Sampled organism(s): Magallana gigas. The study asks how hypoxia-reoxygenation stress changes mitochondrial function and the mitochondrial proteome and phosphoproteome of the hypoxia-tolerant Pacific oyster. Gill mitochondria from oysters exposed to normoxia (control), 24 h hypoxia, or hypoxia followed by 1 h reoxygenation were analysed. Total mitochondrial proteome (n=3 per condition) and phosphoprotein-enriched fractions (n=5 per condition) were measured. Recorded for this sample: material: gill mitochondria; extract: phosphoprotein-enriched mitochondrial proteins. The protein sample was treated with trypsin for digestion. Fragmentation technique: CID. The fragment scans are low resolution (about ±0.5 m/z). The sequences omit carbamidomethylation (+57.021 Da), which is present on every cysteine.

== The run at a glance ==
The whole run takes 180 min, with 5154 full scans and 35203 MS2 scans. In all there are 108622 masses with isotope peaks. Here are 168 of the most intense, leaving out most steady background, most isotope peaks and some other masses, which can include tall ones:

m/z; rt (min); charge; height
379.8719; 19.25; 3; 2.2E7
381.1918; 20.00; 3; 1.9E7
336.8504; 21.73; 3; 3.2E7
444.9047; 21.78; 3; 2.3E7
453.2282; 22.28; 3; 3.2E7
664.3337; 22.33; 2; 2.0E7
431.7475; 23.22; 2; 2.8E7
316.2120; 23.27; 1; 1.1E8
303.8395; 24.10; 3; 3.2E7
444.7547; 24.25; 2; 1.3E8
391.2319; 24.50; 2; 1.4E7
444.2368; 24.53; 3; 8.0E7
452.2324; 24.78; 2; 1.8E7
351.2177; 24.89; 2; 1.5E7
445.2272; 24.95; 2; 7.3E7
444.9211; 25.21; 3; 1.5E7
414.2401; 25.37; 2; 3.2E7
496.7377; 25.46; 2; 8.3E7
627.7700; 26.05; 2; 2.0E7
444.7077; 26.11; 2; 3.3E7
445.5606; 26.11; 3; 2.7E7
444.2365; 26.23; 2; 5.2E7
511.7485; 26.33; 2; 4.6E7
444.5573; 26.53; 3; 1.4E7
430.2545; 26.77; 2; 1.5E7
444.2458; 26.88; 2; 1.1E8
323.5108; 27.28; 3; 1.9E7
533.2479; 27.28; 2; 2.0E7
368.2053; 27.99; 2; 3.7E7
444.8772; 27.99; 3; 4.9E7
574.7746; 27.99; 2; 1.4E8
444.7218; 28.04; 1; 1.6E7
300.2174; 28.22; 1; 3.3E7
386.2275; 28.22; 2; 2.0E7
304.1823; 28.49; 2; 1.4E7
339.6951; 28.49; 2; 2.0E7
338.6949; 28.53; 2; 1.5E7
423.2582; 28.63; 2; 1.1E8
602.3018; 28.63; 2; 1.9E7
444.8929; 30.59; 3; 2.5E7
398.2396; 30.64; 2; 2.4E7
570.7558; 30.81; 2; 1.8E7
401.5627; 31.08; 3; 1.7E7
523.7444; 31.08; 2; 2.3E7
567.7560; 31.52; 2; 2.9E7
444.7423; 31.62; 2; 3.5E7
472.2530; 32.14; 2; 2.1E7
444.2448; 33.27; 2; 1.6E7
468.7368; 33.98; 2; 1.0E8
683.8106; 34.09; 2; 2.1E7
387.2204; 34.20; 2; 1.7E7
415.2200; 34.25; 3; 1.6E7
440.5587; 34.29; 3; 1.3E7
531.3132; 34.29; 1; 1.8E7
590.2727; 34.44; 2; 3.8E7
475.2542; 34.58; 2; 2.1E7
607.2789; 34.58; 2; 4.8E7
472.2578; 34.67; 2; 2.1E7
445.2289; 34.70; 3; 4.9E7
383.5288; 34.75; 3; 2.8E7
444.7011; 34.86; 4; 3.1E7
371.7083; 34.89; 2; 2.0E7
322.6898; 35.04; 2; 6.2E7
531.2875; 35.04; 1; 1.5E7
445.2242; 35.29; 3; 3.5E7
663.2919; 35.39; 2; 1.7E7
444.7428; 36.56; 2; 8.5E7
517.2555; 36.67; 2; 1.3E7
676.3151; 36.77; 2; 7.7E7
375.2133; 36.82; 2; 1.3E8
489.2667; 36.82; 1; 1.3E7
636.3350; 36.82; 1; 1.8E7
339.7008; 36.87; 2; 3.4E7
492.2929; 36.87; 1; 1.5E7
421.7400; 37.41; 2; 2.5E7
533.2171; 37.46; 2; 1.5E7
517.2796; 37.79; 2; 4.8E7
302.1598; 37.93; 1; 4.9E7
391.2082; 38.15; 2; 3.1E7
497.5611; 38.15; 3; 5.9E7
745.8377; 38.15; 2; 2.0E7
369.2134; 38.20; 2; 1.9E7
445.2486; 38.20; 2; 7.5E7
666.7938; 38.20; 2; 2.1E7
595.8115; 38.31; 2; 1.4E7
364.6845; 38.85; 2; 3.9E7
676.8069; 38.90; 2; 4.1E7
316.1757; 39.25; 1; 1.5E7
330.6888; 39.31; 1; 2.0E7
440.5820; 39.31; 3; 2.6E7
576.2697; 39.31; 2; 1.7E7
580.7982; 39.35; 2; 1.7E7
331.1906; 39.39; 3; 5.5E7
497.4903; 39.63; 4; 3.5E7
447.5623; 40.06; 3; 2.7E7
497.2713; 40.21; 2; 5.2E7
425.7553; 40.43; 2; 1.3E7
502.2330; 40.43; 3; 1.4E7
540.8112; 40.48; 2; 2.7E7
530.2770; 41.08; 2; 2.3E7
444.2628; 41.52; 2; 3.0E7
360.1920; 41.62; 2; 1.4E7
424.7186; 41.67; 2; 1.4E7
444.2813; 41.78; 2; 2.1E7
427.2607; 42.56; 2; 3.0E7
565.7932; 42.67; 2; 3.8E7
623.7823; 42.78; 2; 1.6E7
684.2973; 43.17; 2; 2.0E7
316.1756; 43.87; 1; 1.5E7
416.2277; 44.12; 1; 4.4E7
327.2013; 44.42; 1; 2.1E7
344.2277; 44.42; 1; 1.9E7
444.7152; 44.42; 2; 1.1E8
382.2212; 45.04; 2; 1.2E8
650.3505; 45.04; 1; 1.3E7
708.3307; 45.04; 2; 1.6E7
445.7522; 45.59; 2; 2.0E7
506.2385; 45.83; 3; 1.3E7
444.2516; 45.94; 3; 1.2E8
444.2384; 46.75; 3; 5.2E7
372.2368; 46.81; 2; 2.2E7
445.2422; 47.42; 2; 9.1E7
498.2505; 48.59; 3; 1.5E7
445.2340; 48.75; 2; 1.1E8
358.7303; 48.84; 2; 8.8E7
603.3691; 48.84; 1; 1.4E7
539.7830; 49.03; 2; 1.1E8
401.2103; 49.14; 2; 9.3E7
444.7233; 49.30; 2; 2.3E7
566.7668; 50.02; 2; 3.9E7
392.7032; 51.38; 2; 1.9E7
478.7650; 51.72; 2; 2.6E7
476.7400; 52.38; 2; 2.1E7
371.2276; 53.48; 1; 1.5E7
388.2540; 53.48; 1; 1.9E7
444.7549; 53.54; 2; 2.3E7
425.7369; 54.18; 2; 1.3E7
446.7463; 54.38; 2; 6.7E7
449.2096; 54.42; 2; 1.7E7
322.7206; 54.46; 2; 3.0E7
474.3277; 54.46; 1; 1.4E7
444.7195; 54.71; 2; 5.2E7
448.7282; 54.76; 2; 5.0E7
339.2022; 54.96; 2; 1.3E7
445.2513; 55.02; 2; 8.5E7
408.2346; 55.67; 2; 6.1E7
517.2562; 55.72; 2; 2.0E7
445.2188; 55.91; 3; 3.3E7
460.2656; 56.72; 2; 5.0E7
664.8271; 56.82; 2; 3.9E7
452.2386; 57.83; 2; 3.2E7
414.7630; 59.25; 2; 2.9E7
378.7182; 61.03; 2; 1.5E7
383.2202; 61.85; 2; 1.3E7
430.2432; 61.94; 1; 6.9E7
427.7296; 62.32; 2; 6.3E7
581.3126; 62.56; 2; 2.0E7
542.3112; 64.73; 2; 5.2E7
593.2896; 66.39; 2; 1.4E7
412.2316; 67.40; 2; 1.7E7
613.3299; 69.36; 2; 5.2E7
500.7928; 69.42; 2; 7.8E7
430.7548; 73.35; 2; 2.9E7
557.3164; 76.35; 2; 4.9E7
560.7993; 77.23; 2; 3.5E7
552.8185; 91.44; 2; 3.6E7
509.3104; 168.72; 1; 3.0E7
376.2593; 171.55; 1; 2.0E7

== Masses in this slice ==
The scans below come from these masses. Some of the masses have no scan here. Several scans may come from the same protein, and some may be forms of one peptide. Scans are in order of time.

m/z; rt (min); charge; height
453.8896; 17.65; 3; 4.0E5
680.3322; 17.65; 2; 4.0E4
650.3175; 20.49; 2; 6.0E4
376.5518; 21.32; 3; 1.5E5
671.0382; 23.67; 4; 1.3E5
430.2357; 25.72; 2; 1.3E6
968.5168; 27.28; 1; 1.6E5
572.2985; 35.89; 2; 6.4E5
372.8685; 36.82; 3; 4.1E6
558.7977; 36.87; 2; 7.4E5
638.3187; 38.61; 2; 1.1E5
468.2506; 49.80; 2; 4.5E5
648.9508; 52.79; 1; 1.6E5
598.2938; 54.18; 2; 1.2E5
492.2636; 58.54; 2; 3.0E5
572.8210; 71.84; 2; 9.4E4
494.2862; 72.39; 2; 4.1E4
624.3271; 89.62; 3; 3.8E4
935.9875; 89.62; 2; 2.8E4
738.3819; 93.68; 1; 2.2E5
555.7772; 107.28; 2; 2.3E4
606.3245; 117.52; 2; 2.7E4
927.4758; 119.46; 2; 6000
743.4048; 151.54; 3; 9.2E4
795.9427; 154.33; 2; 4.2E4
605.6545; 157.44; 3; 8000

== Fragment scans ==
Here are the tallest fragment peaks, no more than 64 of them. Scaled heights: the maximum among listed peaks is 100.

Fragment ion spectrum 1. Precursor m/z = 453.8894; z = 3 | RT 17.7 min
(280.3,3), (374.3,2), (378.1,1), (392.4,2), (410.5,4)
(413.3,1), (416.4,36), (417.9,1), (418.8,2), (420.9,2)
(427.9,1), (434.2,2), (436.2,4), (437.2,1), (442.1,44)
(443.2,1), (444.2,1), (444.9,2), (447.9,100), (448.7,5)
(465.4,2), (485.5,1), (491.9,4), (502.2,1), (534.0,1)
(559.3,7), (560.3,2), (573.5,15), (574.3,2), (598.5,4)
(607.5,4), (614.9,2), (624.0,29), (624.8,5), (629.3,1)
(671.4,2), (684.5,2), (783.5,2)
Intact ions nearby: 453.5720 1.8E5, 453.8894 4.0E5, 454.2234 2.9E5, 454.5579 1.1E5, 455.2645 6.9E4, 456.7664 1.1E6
First choice: [Acetyl]-ATYKPQTDHEK
Confidence: 0.99
Protein: Alpha-1,4 glucan phosphorylase (CGI_10016530, K1Q948, Magallana gigas)
Peaks accounted for: [(416.4, "y_10^3 or b_7^2"), (447.9, "p-H2O^3"), (491.9, "y_8^2"), (573.5, "y_9^2"), (598.5, "b_10-H2O^2"), (607.5, "b_10^2"), (614.9, "y_10-H2O^2"), (624.0, "y_10^2")]

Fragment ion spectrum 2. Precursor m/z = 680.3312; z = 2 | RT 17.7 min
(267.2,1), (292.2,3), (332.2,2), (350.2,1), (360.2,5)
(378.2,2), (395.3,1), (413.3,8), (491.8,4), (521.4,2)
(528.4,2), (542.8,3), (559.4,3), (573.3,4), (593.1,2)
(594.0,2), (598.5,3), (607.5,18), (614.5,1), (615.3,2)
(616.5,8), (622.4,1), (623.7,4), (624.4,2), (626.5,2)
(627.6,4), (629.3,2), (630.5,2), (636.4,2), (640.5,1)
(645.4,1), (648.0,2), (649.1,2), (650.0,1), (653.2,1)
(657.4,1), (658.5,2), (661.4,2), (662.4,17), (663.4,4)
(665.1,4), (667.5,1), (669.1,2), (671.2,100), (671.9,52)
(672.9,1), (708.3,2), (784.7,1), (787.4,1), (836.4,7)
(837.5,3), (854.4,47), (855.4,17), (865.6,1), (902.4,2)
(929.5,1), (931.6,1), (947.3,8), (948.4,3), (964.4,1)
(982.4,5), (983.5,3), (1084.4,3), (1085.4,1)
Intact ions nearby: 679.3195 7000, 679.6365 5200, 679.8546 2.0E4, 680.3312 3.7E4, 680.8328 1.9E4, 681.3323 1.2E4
The same neutral mass as scan 1, at another charge and at about the same time. The peaks in common include scan 1's b_10^2, y_8^2, y_9^2 and y_10^2.
First choice: [Acetyl]-ATYKPQTDHEK
Confidence: 0.99
Protein: Alpha-1,4 glucan phosphorylase (CGI_10016530, K1Q948, Magallana gigas)
Peaks accounted for: [(360.2, "b_3-H2O"), (413.3, "y_3"), (491.8, "y_8^2"), (528.4, "y_4"), (573.3, "y_9^2"), (607.5, "b_10^2"), (623.7, "y_10^2"), (629.3, "y_5"), (671.2, "p-H2O^2"), (836.4, "y_7-H2O"), (854.4, "y_7"), (855.4, "y_7 13C"), (947.3, "b_8"), (948.4, "b_8 13C"), (982.4, "y_8"), (983.5, "y_8 13C"), (1084.4, "b_9"), (1085.4, "b_9 13C")]

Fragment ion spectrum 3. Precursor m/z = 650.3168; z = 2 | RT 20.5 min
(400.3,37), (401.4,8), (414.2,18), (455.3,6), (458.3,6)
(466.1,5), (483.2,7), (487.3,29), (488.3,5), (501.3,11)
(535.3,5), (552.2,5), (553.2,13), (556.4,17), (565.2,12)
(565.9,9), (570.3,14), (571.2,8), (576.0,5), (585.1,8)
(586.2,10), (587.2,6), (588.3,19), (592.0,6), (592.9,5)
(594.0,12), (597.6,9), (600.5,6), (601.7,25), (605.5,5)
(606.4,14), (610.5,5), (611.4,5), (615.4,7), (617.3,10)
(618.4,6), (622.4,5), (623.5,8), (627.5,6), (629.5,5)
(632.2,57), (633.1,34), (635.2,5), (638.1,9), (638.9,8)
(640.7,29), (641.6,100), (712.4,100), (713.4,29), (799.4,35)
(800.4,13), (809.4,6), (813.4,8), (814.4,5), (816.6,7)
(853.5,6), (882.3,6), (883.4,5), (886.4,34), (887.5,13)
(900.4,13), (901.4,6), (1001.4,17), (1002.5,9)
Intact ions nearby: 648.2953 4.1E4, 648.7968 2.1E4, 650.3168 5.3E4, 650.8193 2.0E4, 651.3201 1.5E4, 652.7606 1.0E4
First choice: LGQDSSPQSPQR
Confidence: 0.99
Protein: Active breakpoint cluster region-related protein (A0A8W8K3P3, Magallana gigas)
Peaks accounted for: [(400.3, "y_3"), (401.4, "y_3 13C"), (414.2, "b_4"), (483.2, "b_5-H2O"), (487.3, "y_4"), (488.3, "y_4 13C"), (501.3, "b_5"), (565.2, "y_10^2"), (570.3, "b_6-H2O"), (588.3, "b_6"), (594.0, "y_11^2"), (615.4, "y_5"), (641.6, "p-H2O^2"), (712.4, "y_6"), (713.4, "y_6 13C"), (799.4, "y_7"), (800.4, "y_7 13C"), (813.4, "b_8"), (814.4, "b_8 13C"), (882.3, "b_9-H2O"), (886.4, "y_8"), (887.5, "y_8 13C"), (900.4, "b_9"), (901.4, "b_9 13C"), (1001.4, "y_9"), (1002.5, "y_9 13C")]

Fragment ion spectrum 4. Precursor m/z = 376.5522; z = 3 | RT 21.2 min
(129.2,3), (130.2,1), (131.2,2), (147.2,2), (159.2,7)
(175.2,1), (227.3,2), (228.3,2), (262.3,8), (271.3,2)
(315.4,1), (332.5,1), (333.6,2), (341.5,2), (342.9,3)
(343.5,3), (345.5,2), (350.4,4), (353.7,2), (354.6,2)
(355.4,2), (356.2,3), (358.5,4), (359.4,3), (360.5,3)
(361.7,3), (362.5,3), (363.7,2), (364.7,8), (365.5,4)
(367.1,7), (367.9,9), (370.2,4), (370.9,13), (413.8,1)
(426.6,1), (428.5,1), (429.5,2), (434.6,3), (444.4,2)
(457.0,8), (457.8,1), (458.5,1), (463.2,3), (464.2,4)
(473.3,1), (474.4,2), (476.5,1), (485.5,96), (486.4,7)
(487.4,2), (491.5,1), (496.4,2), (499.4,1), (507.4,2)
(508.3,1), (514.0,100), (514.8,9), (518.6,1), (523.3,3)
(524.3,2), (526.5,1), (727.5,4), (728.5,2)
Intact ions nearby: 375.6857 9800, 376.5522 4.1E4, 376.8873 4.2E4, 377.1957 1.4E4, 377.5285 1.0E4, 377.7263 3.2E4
First choice: TGGGKPGEAILK
Confidence: 0.99
Protein: UspA domain-containing protein (A0A8W8M299, Magallana gigas)
Peaks accounted for: [(147.2, "y_1"), (159.2, "b_2"), (364.7, "y_7^2"), (370.9, "p-H2O^3"), (444.4, "y_4"), (457.0, "y_9^2"), (485.5, "y_10^2"), (514.0, "y_11^2"), (727.5, "y_7"), (728.5, "y_7 13C")]

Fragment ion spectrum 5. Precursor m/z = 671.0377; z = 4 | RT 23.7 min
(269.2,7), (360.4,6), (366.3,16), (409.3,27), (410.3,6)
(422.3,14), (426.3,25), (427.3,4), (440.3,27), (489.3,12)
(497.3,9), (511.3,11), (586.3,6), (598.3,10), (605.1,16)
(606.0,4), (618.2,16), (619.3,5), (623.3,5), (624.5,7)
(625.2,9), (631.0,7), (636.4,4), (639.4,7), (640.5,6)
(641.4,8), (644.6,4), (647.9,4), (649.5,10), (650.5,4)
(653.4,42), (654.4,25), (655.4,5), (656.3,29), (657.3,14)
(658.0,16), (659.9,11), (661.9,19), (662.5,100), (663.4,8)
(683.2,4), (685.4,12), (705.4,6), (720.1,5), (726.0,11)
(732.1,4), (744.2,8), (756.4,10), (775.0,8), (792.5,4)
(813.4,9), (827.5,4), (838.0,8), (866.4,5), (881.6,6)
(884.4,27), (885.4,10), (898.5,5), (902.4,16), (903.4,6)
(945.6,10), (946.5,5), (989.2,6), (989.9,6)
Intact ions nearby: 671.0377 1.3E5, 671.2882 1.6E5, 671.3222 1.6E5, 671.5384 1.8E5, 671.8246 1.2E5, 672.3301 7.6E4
First choice: YSSDNHETTSSSHAGISQSSEEANR
Confidence: 0.90
Protein: Active breakpoint cluster region-related protein (A0A8W8K3P3, Magallana gigas)
Peaks accounted for: [(360.4, "y_3"), (489.3, "y_4"), (618.2, "y_5"), (619.3, "y_5 13C"), (705.4, "y_6"), (792.5, "y_7"), (838.0, "b_16^2"), (881.6, "b_17^2"), (902.4, "y_8-H2O"), (945.6, "b_18^2")]

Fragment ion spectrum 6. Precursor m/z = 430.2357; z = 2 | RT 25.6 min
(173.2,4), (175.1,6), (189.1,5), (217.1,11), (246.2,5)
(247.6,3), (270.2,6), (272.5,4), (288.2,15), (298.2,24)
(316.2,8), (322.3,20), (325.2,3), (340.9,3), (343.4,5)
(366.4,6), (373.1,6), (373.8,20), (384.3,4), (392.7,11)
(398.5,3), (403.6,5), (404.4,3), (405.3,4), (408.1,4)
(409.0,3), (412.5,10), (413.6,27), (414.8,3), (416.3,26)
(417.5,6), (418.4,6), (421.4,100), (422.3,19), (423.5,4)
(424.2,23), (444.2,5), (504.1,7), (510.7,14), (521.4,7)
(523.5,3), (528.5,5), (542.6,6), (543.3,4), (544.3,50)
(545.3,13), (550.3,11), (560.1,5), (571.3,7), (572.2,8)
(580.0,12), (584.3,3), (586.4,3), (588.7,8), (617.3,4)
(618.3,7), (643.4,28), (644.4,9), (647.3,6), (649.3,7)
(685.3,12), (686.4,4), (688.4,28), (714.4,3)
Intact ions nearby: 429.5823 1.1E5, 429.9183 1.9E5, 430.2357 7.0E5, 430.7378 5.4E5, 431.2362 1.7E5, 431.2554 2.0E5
First choice: DTVQQLR
Confidence: 0.99
Protein: Nicastrin (A0A8W8LG29, Magallana gigas)
Peaks accounted for: [(175.1, "y_1"), (189.1, "a_2"), (217.1, "b_2"), (270.2, "y_2-H2O"), (288.2, "y_2"), (298.2, "b_3-H2O"), (316.2, "b_3"), (322.3, "y_5^2"), (416.3, "y_3"), (421.4, "p-H2O^2"), (444.2, "b_4"), (544.3, "y_4"), (545.3, "y_4 13C"), (572.2, "b_5"), (643.4, "y_5"), (644.4, "y_5 13C"), (685.3, "b_6"), (686.4, "b_6 13C")]

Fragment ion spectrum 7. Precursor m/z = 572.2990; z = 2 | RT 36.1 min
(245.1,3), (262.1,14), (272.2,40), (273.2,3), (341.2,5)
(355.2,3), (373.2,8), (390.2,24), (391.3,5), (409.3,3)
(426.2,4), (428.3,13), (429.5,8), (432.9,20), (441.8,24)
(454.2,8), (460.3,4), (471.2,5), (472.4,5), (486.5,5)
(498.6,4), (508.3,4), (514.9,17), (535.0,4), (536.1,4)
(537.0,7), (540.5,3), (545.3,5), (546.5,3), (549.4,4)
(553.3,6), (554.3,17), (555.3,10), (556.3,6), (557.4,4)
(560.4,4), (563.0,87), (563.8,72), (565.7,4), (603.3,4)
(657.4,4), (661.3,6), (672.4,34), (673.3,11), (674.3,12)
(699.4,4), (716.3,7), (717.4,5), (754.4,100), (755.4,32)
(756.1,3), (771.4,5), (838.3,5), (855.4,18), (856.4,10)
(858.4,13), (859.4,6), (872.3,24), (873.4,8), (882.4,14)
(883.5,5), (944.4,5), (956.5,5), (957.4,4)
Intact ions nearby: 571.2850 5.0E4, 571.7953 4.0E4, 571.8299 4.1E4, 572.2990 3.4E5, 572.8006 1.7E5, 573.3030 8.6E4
First choice: FNQPTQGVPR
Confidence: 0.99
Protein: Nicastrin (A0A8W8LG29, Magallana gigas)
Peaks accounted for: [(245.1, "b_2-NH3"), (262.1, "b_2"), (272.2, "y_2"), (373.2, "b_3-NH3"), (390.2, "b_3"), (391.3, "b_3 13C"), (428.3, "y_4"), (432.9, "y_8-H2O^2"), (441.8, "y_8^2"), (563.0, "p-H2O^2"), (657.4, "y_6"), (716.3, "b_6"), (754.4, "y_7"), (755.4, "y_7 13C"), (855.4, "b_8-NH3"), (856.4, "b_8-NH3 13C"), (872.3, "b_8"), (873.4, "b_8 13C"), (882.4, "y_8"), (883.5, "y_8 13C")]

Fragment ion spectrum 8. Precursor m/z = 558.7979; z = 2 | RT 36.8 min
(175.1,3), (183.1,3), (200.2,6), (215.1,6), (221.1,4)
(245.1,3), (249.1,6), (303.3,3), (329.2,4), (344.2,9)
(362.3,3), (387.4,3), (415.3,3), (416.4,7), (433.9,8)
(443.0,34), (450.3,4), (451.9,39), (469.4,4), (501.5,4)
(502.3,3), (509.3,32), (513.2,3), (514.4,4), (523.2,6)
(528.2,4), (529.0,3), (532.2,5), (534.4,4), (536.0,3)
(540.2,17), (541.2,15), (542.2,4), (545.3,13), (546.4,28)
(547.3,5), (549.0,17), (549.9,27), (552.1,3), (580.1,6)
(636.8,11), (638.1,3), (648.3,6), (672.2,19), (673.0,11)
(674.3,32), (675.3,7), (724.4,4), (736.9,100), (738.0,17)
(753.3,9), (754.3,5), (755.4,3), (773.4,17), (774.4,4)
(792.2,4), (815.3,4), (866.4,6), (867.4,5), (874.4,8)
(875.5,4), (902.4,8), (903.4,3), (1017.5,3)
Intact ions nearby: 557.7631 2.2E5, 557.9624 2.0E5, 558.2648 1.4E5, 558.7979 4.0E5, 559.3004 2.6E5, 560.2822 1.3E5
First choice: VDEVEELKR
Confidence: 0.99
Protein: Alpha-1,4 glucan phosphorylase (CGI_10016530, K1Q948, Magallana gigas)
Peaks accounted for: [(175.1, "y_1"), (215.1, "b_2"), (303.3, "y_2"), (344.2, "b_3"), (416.4, "y_3"), (451.9, "y_7^2"), (509.3, "y_8^2"), (545.3, "y_4"), (549.9, "p-H2O^2"), (674.3, "y_5"), (675.3, "y_5 13C"), (773.4, "y_6"), (774.4, "y_6 13C"), (902.4, "y_7"), (903.4, "y_7 13C"), (1017.5, "y_8")]

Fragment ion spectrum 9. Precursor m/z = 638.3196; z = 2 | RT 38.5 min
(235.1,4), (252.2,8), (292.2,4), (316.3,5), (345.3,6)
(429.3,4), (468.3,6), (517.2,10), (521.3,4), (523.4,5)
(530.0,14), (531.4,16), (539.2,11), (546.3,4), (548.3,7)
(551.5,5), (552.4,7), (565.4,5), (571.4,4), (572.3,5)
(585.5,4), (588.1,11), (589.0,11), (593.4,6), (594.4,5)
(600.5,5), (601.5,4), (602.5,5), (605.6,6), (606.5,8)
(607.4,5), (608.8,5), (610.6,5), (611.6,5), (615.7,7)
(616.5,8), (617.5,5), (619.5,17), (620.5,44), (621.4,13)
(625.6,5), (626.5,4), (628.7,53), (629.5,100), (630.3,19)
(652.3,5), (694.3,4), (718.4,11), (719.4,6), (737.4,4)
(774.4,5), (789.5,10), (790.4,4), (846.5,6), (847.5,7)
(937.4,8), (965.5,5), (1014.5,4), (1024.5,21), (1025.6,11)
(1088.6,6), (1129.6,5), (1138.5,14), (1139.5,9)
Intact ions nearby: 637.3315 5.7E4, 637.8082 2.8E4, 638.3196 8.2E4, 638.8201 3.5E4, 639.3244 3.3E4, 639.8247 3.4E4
First choice: HNSGEVISTGFK
Confidence: 0.99
Protein: Active breakpoint cluster region-related protein (A0A8W8K3P3, Magallana gigas)
Peaks accounted for: [(235.1, "b_2-NH3"), (252.2, "b_2"), (521.3, "y_5-H2O"), (539.2, "y_5"), (629.5, "p-H2O^2"), (652.3, "y_6"), (737.4, "b_7"), (937.4, "y_9"), (1024.5, "y_10"), (1025.6, "y_10 13C"), (1129.6, "b_11"), (1138.5, "y_11"), (1139.5, "y_11 13C")]

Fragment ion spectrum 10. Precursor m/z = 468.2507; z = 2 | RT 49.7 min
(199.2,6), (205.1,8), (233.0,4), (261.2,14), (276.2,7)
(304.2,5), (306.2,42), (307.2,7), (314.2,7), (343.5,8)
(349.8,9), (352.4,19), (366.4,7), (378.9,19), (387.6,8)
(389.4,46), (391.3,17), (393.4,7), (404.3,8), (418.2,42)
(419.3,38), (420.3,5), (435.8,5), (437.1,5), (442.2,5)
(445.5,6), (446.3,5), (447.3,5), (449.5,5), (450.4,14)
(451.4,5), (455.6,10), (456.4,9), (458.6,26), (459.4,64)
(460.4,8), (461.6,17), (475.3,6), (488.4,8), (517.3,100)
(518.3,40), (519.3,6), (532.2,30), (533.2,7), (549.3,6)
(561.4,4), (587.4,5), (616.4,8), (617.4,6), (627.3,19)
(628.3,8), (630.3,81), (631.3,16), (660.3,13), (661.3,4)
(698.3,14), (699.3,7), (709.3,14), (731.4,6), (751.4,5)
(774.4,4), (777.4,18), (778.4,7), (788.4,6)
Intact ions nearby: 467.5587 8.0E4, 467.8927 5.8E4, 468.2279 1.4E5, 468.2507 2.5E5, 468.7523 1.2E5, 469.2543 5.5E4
First choice: TGFIVNER
Confidence: 0.90
Protein: Uncharacterized protein (A0A8W8MYR2, Magallana gigas)
Peaks accounted for: [(304.2, "y_2"), (306.2, "b_3"), (389.4, "y_6^2"), (418.2, "y_3"), (459.4, "p-H2O^2"), (517.3, "y_4"), (630.3, "y_5"), (631.3, "y_5 13C"), (777.4, "y_6"), (778.4, "y_6 13C")]

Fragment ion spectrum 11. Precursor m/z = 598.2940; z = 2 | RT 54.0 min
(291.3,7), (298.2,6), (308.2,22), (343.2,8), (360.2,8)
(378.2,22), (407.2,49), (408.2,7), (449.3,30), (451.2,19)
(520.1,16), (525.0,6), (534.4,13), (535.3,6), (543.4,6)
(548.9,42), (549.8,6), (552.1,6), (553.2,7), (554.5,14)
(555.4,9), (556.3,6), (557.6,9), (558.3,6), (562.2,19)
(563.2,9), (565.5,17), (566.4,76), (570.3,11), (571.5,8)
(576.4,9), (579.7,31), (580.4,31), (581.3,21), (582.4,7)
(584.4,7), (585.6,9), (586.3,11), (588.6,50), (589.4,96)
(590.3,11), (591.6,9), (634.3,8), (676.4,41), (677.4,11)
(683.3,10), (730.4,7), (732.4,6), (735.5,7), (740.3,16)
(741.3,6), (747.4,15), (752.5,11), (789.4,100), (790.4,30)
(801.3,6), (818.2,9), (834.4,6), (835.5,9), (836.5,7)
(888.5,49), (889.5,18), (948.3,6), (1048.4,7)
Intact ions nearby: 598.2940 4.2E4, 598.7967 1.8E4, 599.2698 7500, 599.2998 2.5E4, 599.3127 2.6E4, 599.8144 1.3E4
First choice: M[Oxidation]CVLNIASSGK
Confidence: 0.99
Protein: Alpha-1,4 glucan phosphorylase (CGI_10016530, K1Q948, Magallana gigas)
Peaks accounted for: [(291.3, "y_3"), (308.2, "b_2"), (360.2, "y_4-H2O"), (378.2, "y_4"), (407.2, "b_3"), (408.2, "b_3 13C"), (449.3, "y_5"), (520.1, "b_4"), (562.2, "y_6"), (563.2, "y_6 13C"), (589.4, "p-H2O^2"), (634.3, "b_5"), (676.4, "y_7"), (677.4, "y_7 13C"), (730.4, "b_6-NH3"), (747.4, "b_6"), (789.4, "y_8"), (790.4, "y_8 13C"), (801.3, "b_7-NH3"), (888.5, "y_9"), (889.5, "y_9 13C"), (1048.4, "y_10")]

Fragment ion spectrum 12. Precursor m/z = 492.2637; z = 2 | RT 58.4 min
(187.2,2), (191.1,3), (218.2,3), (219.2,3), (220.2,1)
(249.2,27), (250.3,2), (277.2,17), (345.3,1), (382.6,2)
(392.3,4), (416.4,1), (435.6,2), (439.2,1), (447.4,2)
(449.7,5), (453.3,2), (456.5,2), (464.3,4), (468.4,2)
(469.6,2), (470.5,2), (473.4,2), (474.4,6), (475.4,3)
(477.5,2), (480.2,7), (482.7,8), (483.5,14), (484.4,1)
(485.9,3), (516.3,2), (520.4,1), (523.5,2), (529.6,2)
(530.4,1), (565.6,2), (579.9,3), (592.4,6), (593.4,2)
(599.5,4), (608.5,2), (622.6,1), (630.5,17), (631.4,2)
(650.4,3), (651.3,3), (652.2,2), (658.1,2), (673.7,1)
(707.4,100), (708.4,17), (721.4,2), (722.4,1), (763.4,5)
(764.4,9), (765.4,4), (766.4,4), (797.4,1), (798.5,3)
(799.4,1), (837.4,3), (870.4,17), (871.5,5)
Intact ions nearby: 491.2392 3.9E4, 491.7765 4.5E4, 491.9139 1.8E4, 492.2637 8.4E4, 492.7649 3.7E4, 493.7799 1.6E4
First choice: IYDQFVAK
Confidence: 0.99
Protein: Omega-crystallin (CGI_10026868, K1R266, Magallana gigas)
Peaks accounted for: [(218.2, "y_2"), (249.2, "a_2"), (277.2, "b_2"), (392.3, "b_3"), (464.3, "y_4"), (483.5, "p-H2O^2"), (592.4, "y_5"), (593.4, "y_5 13C"), (650.4, "b_5-NH3"), (707.4, "y_6"), (708.4, "y_6 13C"), (766.4, "b_6"), (837.4, "b_7"), (870.4, "y_7"), (871.5, "y_7 13C")]

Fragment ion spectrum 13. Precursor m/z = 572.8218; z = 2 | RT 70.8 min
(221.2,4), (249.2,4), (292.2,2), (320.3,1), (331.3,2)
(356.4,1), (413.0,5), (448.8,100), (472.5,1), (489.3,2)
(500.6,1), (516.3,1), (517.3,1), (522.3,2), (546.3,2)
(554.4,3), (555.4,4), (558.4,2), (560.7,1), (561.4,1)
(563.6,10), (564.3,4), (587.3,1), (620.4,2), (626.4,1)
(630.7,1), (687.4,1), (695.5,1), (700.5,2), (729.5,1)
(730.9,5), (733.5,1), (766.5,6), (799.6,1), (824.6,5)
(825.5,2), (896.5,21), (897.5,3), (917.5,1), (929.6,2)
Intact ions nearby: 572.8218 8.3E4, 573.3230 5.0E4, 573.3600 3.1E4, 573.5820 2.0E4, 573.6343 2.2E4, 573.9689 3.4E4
First choice: TFPVINPATGK
Confidence: 0.85
Close rivals: other 0.15
Protein: Omega-crystallin (CGI_10026868, K1R266, Magallana gigas)
Peaks accounted for: [(221.2, "a_2"), (249.2, "b_2"), (448.8, "y_9^2"), (563.6, "p-H2O^2"), (896.5, "y_9"), (897.5, "y_9 13C")]

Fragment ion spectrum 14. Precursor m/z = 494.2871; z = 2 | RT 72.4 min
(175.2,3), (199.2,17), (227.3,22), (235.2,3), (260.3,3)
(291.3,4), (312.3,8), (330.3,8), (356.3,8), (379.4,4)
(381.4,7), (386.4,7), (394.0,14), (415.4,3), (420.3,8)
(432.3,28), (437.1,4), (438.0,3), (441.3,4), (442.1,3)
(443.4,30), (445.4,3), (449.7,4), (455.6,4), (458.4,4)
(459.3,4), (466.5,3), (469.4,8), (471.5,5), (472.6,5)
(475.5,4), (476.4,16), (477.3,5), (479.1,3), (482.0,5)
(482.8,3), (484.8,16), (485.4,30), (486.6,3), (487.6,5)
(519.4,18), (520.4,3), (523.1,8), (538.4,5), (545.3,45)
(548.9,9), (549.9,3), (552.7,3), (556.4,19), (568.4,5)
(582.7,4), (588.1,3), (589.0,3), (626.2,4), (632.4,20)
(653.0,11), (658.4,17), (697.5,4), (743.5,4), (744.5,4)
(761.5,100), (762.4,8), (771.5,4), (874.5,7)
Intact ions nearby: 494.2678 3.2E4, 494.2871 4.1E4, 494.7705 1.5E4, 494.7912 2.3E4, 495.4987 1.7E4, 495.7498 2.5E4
First choice: ILELVESGK
Confidence: 0.99
Protein: Omega-crystallin (CGI_10026868, K1R266, Magallana gigas)
Peaks accounted for: [(199.2, "a_2"), (227.3, "b_2"), (291.3, "y_3"), (356.3, "b_3"), (420.3, "y_4"), (469.4, "b_4"), (485.4, "p-H2O^2"), (519.4, "y_5"), (520.4, "y_5 13C"), (568.4, "b_5"), (632.4, "y_6"), (697.5, "b_6"), (743.5, "y_7-H2O"), (744.5, "y_7-NH3"), (761.5, "y_7"), (762.4, "y_7 13C"), (874.5, "y_8")]

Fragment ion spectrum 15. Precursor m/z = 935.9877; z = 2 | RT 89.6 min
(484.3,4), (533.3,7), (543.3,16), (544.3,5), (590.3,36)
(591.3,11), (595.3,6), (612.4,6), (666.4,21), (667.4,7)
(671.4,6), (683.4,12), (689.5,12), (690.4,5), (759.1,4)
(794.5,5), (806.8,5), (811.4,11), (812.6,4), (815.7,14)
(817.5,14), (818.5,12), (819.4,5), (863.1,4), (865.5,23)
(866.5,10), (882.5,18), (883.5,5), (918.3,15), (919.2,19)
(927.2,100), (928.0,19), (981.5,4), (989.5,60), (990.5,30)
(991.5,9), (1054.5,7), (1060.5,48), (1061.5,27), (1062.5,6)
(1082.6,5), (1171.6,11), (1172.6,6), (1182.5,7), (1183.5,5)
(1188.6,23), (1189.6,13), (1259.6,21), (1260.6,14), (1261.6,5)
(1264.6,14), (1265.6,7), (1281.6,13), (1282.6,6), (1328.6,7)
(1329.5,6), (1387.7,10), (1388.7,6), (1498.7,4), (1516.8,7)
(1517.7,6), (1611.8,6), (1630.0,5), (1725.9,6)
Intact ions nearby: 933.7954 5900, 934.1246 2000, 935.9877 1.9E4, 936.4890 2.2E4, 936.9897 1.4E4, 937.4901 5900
First choice: QILEQAQAGDQVGCLIK
Confidence: 0.99
Protein: Elongation factor Tu, mitochondrial (A0A8W8M711, Magallana gigas)
Peaks accounted for: [(484.3, "b_4"), (533.3, "y_4"), (590.3, "y_5"), (591.3, "y_5 13C"), (595.3, "b_5-NH3"), (612.4, "b_5"), (666.4, "b_6-NH3"), (667.4, "b_6-NH3 13C"), (671.4, "y_6-H2O"), (683.4, "b_6"), (689.5, "y_6"), (690.4, "y_6 13C"), (759.1, "y_14^2"), (794.5, "b_7-NH3"), (811.4, "b_7"), (812.6, "b_7 13C"), (815.7, "y_15^2"), (817.5, "y_7"), (865.5, "b_8-NH3"), (866.5, "b_8-NH3 13C"), (882.5, "b_8"), (883.5, "b_8 13C"), (927.2, "p-H2O^2"), (989.5, "y_9"), (990.5, "y_9 13C"), (1054.5, "b_10"), (1060.5, "y_10"), (1061.5, "y_10 13C"), (1171.6, "y_11-NH3"), (1172.6, "y_11-NH3 13C"), (1182.5, "b_11"), (1183.5, "b_11 13C"), (1188.6, "y_11"), (1189.6, "y_11 13C"), (1259.6, "y_12"), (1260.6, "y_12 13C"), (1264.6, "b_12-NH3"), (1265.6, "b_12-NH3 13C"), (1281.6, "b_12"), (1282.6, "b_12 13C"), (1387.7, "y_13"), (1388.7, "y_13 13C"), (1516.8, "y_14"), (1517.7, "y_14 13C"), (1630.0, "y_15"), (1725.9, "y_16-NH3")]

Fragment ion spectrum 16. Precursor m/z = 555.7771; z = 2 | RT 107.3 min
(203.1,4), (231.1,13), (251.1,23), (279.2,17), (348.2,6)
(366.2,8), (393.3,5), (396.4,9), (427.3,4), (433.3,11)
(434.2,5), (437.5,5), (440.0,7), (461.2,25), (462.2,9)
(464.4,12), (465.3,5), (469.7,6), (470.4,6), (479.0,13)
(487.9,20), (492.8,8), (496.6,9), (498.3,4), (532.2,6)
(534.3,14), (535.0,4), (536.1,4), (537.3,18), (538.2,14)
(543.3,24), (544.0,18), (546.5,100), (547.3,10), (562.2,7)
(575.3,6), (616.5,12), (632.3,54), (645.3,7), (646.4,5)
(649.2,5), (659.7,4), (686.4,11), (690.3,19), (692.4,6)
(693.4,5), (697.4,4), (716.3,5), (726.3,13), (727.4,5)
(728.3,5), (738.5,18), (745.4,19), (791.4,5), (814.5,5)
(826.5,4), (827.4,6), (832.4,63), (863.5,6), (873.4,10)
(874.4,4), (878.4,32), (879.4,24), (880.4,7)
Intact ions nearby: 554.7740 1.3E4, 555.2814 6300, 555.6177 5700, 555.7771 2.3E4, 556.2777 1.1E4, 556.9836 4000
First choice: DYSIGLWEK
Confidence: 0.99
Protein: Uncharacterized protein (A0A8W8N095, Magallana gigas)
Peaks accounted for: [(251.1, "a_2"), (279.2, "b_2"), (348.2, "b_3-H2O"), (366.2, "b_3"), (461.2, "b_4-H2O"), (462.2, "y_3"), (498.3, "y_8^2"), (546.5, "p-H2O^2"), (575.3, "y_4"), (632.3, "y_5"), (649.2, "b_6"), (728.3, "y_6-NH3"), (745.4, "y_6"), (832.4, "y_7")]

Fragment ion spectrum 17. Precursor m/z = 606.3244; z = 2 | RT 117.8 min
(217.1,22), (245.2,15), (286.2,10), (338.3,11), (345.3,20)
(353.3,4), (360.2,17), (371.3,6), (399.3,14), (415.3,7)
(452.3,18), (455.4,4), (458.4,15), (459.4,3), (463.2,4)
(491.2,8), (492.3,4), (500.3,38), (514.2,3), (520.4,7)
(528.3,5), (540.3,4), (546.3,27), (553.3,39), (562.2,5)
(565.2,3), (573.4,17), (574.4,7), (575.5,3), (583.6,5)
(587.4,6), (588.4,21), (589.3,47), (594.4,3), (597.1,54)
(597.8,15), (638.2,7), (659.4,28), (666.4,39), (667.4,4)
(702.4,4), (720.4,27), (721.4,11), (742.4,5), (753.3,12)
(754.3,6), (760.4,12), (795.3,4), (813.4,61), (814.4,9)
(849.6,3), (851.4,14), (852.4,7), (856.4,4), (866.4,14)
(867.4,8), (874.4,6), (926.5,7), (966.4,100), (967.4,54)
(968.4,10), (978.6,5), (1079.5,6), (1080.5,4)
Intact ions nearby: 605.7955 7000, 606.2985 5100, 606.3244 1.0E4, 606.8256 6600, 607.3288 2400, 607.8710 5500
First choice: GDLLFLTNYR
Confidence: 0.99
Protein: Signal peptidase complex catalytic subunit SEC11 (CGI_10022282, K1QMT2, Magallana gigas)
Peaks accounted for: [(286.2, "b_3"), (338.3, "y_2"), (371.3, "a_4"), (399.3, "b_4"), (452.3, "y_3"), (520.4, "y_8^2"), (528.3, "b_5-H2O"), (546.3, "b_5"), (553.3, "y_4"), (597.1, "p-H2O^2"), (659.4, "b_6"), (666.4, "y_5"), (667.4, "y_5 13C"), (742.4, "b_7-H2O"), (760.4, "b_7"), (813.4, "y_6"), (814.4, "y_6 13C"), (856.4, "b_8-H2O"), (874.4, "b_8"), (926.5, "y_7")]

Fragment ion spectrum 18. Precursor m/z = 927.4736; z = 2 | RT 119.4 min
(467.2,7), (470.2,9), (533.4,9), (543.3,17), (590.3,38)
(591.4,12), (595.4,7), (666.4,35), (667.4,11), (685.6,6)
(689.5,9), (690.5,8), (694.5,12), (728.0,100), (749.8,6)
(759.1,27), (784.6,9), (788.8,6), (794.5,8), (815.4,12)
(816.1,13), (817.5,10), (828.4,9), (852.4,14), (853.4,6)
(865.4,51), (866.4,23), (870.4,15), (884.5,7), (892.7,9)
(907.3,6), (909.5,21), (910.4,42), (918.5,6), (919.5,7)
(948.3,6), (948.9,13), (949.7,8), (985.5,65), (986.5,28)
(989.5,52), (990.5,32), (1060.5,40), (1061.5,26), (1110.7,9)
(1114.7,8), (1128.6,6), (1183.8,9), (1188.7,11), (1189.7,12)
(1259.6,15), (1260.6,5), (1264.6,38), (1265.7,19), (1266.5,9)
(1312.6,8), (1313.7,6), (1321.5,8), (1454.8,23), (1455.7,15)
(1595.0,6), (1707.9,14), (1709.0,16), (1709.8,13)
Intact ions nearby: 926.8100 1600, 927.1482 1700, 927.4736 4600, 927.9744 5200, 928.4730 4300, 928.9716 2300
Compared with scan 15, the neutral mass is about 17.03 Da lighter. The peaks in common include that scan's y_6, y_7, y_9, y_10, y_11, y_12, y_14^2 and y_15^2. Shifted by that mass: scan 15's b_4 to 467.2, b_5 to 595.4, b_6 to 666.4, b_7 to 794.5, b_8 to 865.4.
First choice: [Gln->pyro-Glu]-QILEQAQAGDQVGCLIK
Confidence: 0.99
Protein: Elongation factor Tu, mitochondrial (A0A8W8M711, Magallana gigas)
Peaks accounted for: [(467.2, "b_4"), (533.4, "y_4"), (590.3, "y_5"), (591.4, "y_5 13C"), (595.4, "b_5"), (666.4, "b_6"), (667.4, "b_6 13C"), (689.5, "y_6"), (694.5, "y_13^2"), (749.8, "y_14-H2O^2"), (759.1, "y_14^2"), (794.5, "b_7"), (815.4, "y_15^2"), (817.5, "y_7"), (865.4, "b_8"), (866.4, "b_8 13C"), (918.5, "p-H2O^2"), (989.5, "y_9"), (990.5, "y_9 13C"), (1060.5, "y_10"), (1061.5, "y_10 13C"), (1188.7, "y_11"), (1259.6, "y_12"), (1260.6, "y_12 13C"), (1264.6, "b_12"), (1265.7, "b_12 13C"), (1321.5, "b_13"), (1707.9, "b_16"), (1709.0, "b_16 13C")]

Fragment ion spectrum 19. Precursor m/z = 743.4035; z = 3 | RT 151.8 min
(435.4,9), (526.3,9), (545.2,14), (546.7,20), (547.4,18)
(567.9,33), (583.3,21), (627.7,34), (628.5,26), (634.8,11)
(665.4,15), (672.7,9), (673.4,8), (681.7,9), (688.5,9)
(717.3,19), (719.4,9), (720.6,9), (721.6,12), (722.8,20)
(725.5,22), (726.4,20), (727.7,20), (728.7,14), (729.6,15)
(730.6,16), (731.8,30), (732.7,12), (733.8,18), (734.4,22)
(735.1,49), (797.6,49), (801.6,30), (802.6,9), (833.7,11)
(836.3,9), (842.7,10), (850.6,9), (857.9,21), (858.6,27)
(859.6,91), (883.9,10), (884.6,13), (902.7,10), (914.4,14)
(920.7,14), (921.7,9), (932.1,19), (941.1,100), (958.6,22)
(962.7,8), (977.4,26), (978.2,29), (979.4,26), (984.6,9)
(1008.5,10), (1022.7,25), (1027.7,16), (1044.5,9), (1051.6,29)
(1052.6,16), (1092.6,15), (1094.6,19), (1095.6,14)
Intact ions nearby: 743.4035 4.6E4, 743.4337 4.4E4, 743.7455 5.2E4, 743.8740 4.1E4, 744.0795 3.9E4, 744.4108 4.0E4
First choice: no reliable match

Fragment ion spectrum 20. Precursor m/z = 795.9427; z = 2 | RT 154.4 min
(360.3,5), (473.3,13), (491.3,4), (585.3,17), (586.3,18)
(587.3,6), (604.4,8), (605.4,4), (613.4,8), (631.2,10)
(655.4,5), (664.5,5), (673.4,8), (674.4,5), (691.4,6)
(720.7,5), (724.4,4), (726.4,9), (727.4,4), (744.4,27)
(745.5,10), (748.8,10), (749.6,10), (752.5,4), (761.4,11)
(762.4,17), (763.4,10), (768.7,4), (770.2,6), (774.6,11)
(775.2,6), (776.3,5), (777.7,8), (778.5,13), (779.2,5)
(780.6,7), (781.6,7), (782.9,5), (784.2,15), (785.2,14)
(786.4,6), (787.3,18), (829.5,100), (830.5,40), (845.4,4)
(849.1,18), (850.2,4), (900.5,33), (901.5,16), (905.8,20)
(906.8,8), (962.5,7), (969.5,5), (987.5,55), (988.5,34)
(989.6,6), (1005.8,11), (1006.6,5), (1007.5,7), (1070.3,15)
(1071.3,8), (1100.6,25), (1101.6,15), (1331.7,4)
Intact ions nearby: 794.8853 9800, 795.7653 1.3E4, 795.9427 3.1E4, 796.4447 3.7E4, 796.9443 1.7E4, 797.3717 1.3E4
First choice: EFTILSAPFPLDLK
Confidence: 0.90
Protein: Uncharacterized protein (A0A8W8MYR2, Magallana gigas)
Peaks accounted for: [(360.3, "b_3-H2O"), (473.3, "b_4-H2O"), (491.3, "b_4"), (585.3, "y_5"), (586.3, "b_5-H2O"), (604.4, "b_5"), (605.4, "b_5 13C"), (673.4, "b_6-H2O"), (691.4, "b_6"), (744.4, "b_7-H2O"), (745.5, "b_7-H2O 13C"), (762.4, "b_7"), (763.4, "b_7 13C"), (829.5, "y_7"), (830.5, "y_7 13C"), (900.5, "y_8"), (901.5, "y_8 13C"), (969.5, "y_9-H2O"), (987.5, "y_9"), (988.5, "y_9 13C"), (1006.6, "b_9"), (1100.6, "y_10"), (1101.6, "y_10 13C"), (1331.7, "b_12")]

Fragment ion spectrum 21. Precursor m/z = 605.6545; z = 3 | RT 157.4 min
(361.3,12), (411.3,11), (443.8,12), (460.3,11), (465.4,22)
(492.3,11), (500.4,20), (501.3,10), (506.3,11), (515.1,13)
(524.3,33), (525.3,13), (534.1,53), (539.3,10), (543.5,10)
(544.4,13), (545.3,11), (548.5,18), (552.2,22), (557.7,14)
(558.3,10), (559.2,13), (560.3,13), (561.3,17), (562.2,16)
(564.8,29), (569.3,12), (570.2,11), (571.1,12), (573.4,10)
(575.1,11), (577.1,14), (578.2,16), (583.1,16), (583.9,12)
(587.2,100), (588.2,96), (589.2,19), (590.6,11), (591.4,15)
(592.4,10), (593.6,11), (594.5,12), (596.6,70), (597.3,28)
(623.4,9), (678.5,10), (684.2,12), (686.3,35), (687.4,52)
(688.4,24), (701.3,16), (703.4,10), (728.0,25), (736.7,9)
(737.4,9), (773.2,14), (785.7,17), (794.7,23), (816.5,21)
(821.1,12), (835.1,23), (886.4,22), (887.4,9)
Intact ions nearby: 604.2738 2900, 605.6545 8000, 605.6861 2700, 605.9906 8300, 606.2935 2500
First choice: NLDPFEGIIQDIVDVK
Confidence: 0.99
Protein: Uncharacterized protein (A0A8W8MYR2, Magallana gigas)
Peaks accounted for: [(361.3, "y_3"), (443.8, "b_8^2"), (460.3, "y_4"), (465.4, "y_8^2"), (500.4, "b_9^2"), (569.3, "b_5-H2O"), (573.4, "y_5"), (587.2, "b_5"), (678.5, "b_12^2"), (728.0, "b_13^2 or y_13-H2O^2"), (794.7, "y_14^2"), (816.5, "y_7"), (835.1, "b_15^2"), (886.4, "b_8"), (887.4, "b_8 13C")]

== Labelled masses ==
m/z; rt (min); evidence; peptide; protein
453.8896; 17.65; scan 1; [Acetyl]-ATYKPQTDHEK; Alpha-1,4 glucan phosphorylase (K1Q948)
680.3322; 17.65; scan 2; [Acetyl]-ATYKPQTDHEK; Alpha-1,4 glucan phosphorylase (K1Q948)
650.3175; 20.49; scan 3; LGQDSSPQSPQR; Active breakpoint cluster region-related protein (A0A8W8K3P3)
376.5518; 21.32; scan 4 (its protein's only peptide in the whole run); TGGGKPGEAILK; UspA domain-containing protein (A0A8W8M299) (rests on one peptide)
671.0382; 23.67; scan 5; YSSDNHETTSSSHAGISQSSEEANR; Active breakpoint cluster region-related protein (A0A8W8K3P3)
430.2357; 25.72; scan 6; DTVQQLR; Nicastrin (A0A8W8LG29)
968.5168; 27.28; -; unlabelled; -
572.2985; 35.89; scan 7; FNQPTQGVPR; Nicastrin (A0A8W8LG29)
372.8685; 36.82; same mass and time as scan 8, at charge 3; VDEVEELKR; Alpha-1,4 glucan phosphorylase (K1Q948)
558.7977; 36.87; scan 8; VDEVEELKR; Alpha-1,4 glucan phosphorylase (K1Q948)
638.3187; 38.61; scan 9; HNSGEVISTGFK; Active breakpoint cluster region-related protein (A0A8W8K3P3)
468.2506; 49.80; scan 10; TGFIVNER; Uncharacterized protein (A0A8W8MYR2)
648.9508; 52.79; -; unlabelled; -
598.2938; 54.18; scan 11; M[Oxidation]CVLNIASSGK; Alpha-1,4 glucan phosphorylase (K1Q948)
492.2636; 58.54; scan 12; IYDQFVAK; Omega-crystallin (K1R266)
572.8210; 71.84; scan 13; TFPVINPATGK; Omega-crystallin (K1R266)
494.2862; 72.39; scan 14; ILELVESGK; Omega-crystallin (K1R266)
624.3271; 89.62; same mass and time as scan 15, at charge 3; QILEQAQAGDQVGCLIK; Elongation factor Tu, mitochondrial (A0A8W8M711)
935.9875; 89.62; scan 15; QILEQAQAGDQVGCLIK; Elongation factor Tu, mitochondrial (A0A8W8M711)
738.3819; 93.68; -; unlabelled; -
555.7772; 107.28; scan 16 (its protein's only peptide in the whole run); DYSIGLWEK; Uncharacterized protein (A0A8W8N095) (rests on one peptide)
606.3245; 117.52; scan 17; GDLLFLTNYR; Signal peptidase complex catalytic subunit SEC11 (K1QMT2)
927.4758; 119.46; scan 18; [Gln->pyro-Glu]-QILEQAQAGDQVGCLIK; Elongation factor Tu, mitochondrial (A0A8W8M711)
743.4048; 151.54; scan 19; unlabelled; -
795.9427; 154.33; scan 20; EFTILSAPFPLDLK; Uncharacterized protein (A0A8W8MYR2)
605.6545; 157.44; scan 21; NLDPFEGIIQDIVDVK; Uncharacterized protein (A0A8W8MYR2)

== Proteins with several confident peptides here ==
- Scans 1, 2, 8 and 11: 3 peptides of Alpha-1,4 glucan phosphorylase (CGI_10016530, K1Q948, Magallana gigas). These scans cover residues 2-12, 718-726 and 848-858 of its 900 residues.
- Scans 3, 5 and 9: 3 peptides of Active breakpoint cluster region-related protein (A0A8W8K3P3, Magallana gigas). These scans cover residues 279-290, 324-348 and 364-375 of its 1331 residues.
- Scans 6 and 7: 2 peptides of Nicastrin (A0A8W8LG29, Magallana gigas). These scans cover residues 108-114 and 203-212 of its 744 residues.
- Scans 10, 20 and 21: 3 peptides of Uncharacterized protein (A0A8W8MYR2, Magallana gigas). These scans cover residues 166-187 and 205-220 of its 251 residues.
- Scans 12, 13 and 14: 3 peptides of Omega-crystallin (CGI_10026868, K1R266, Magallana gigas). These scans cover residues 32-42, 307-314 and 348-356 of its 572 residues.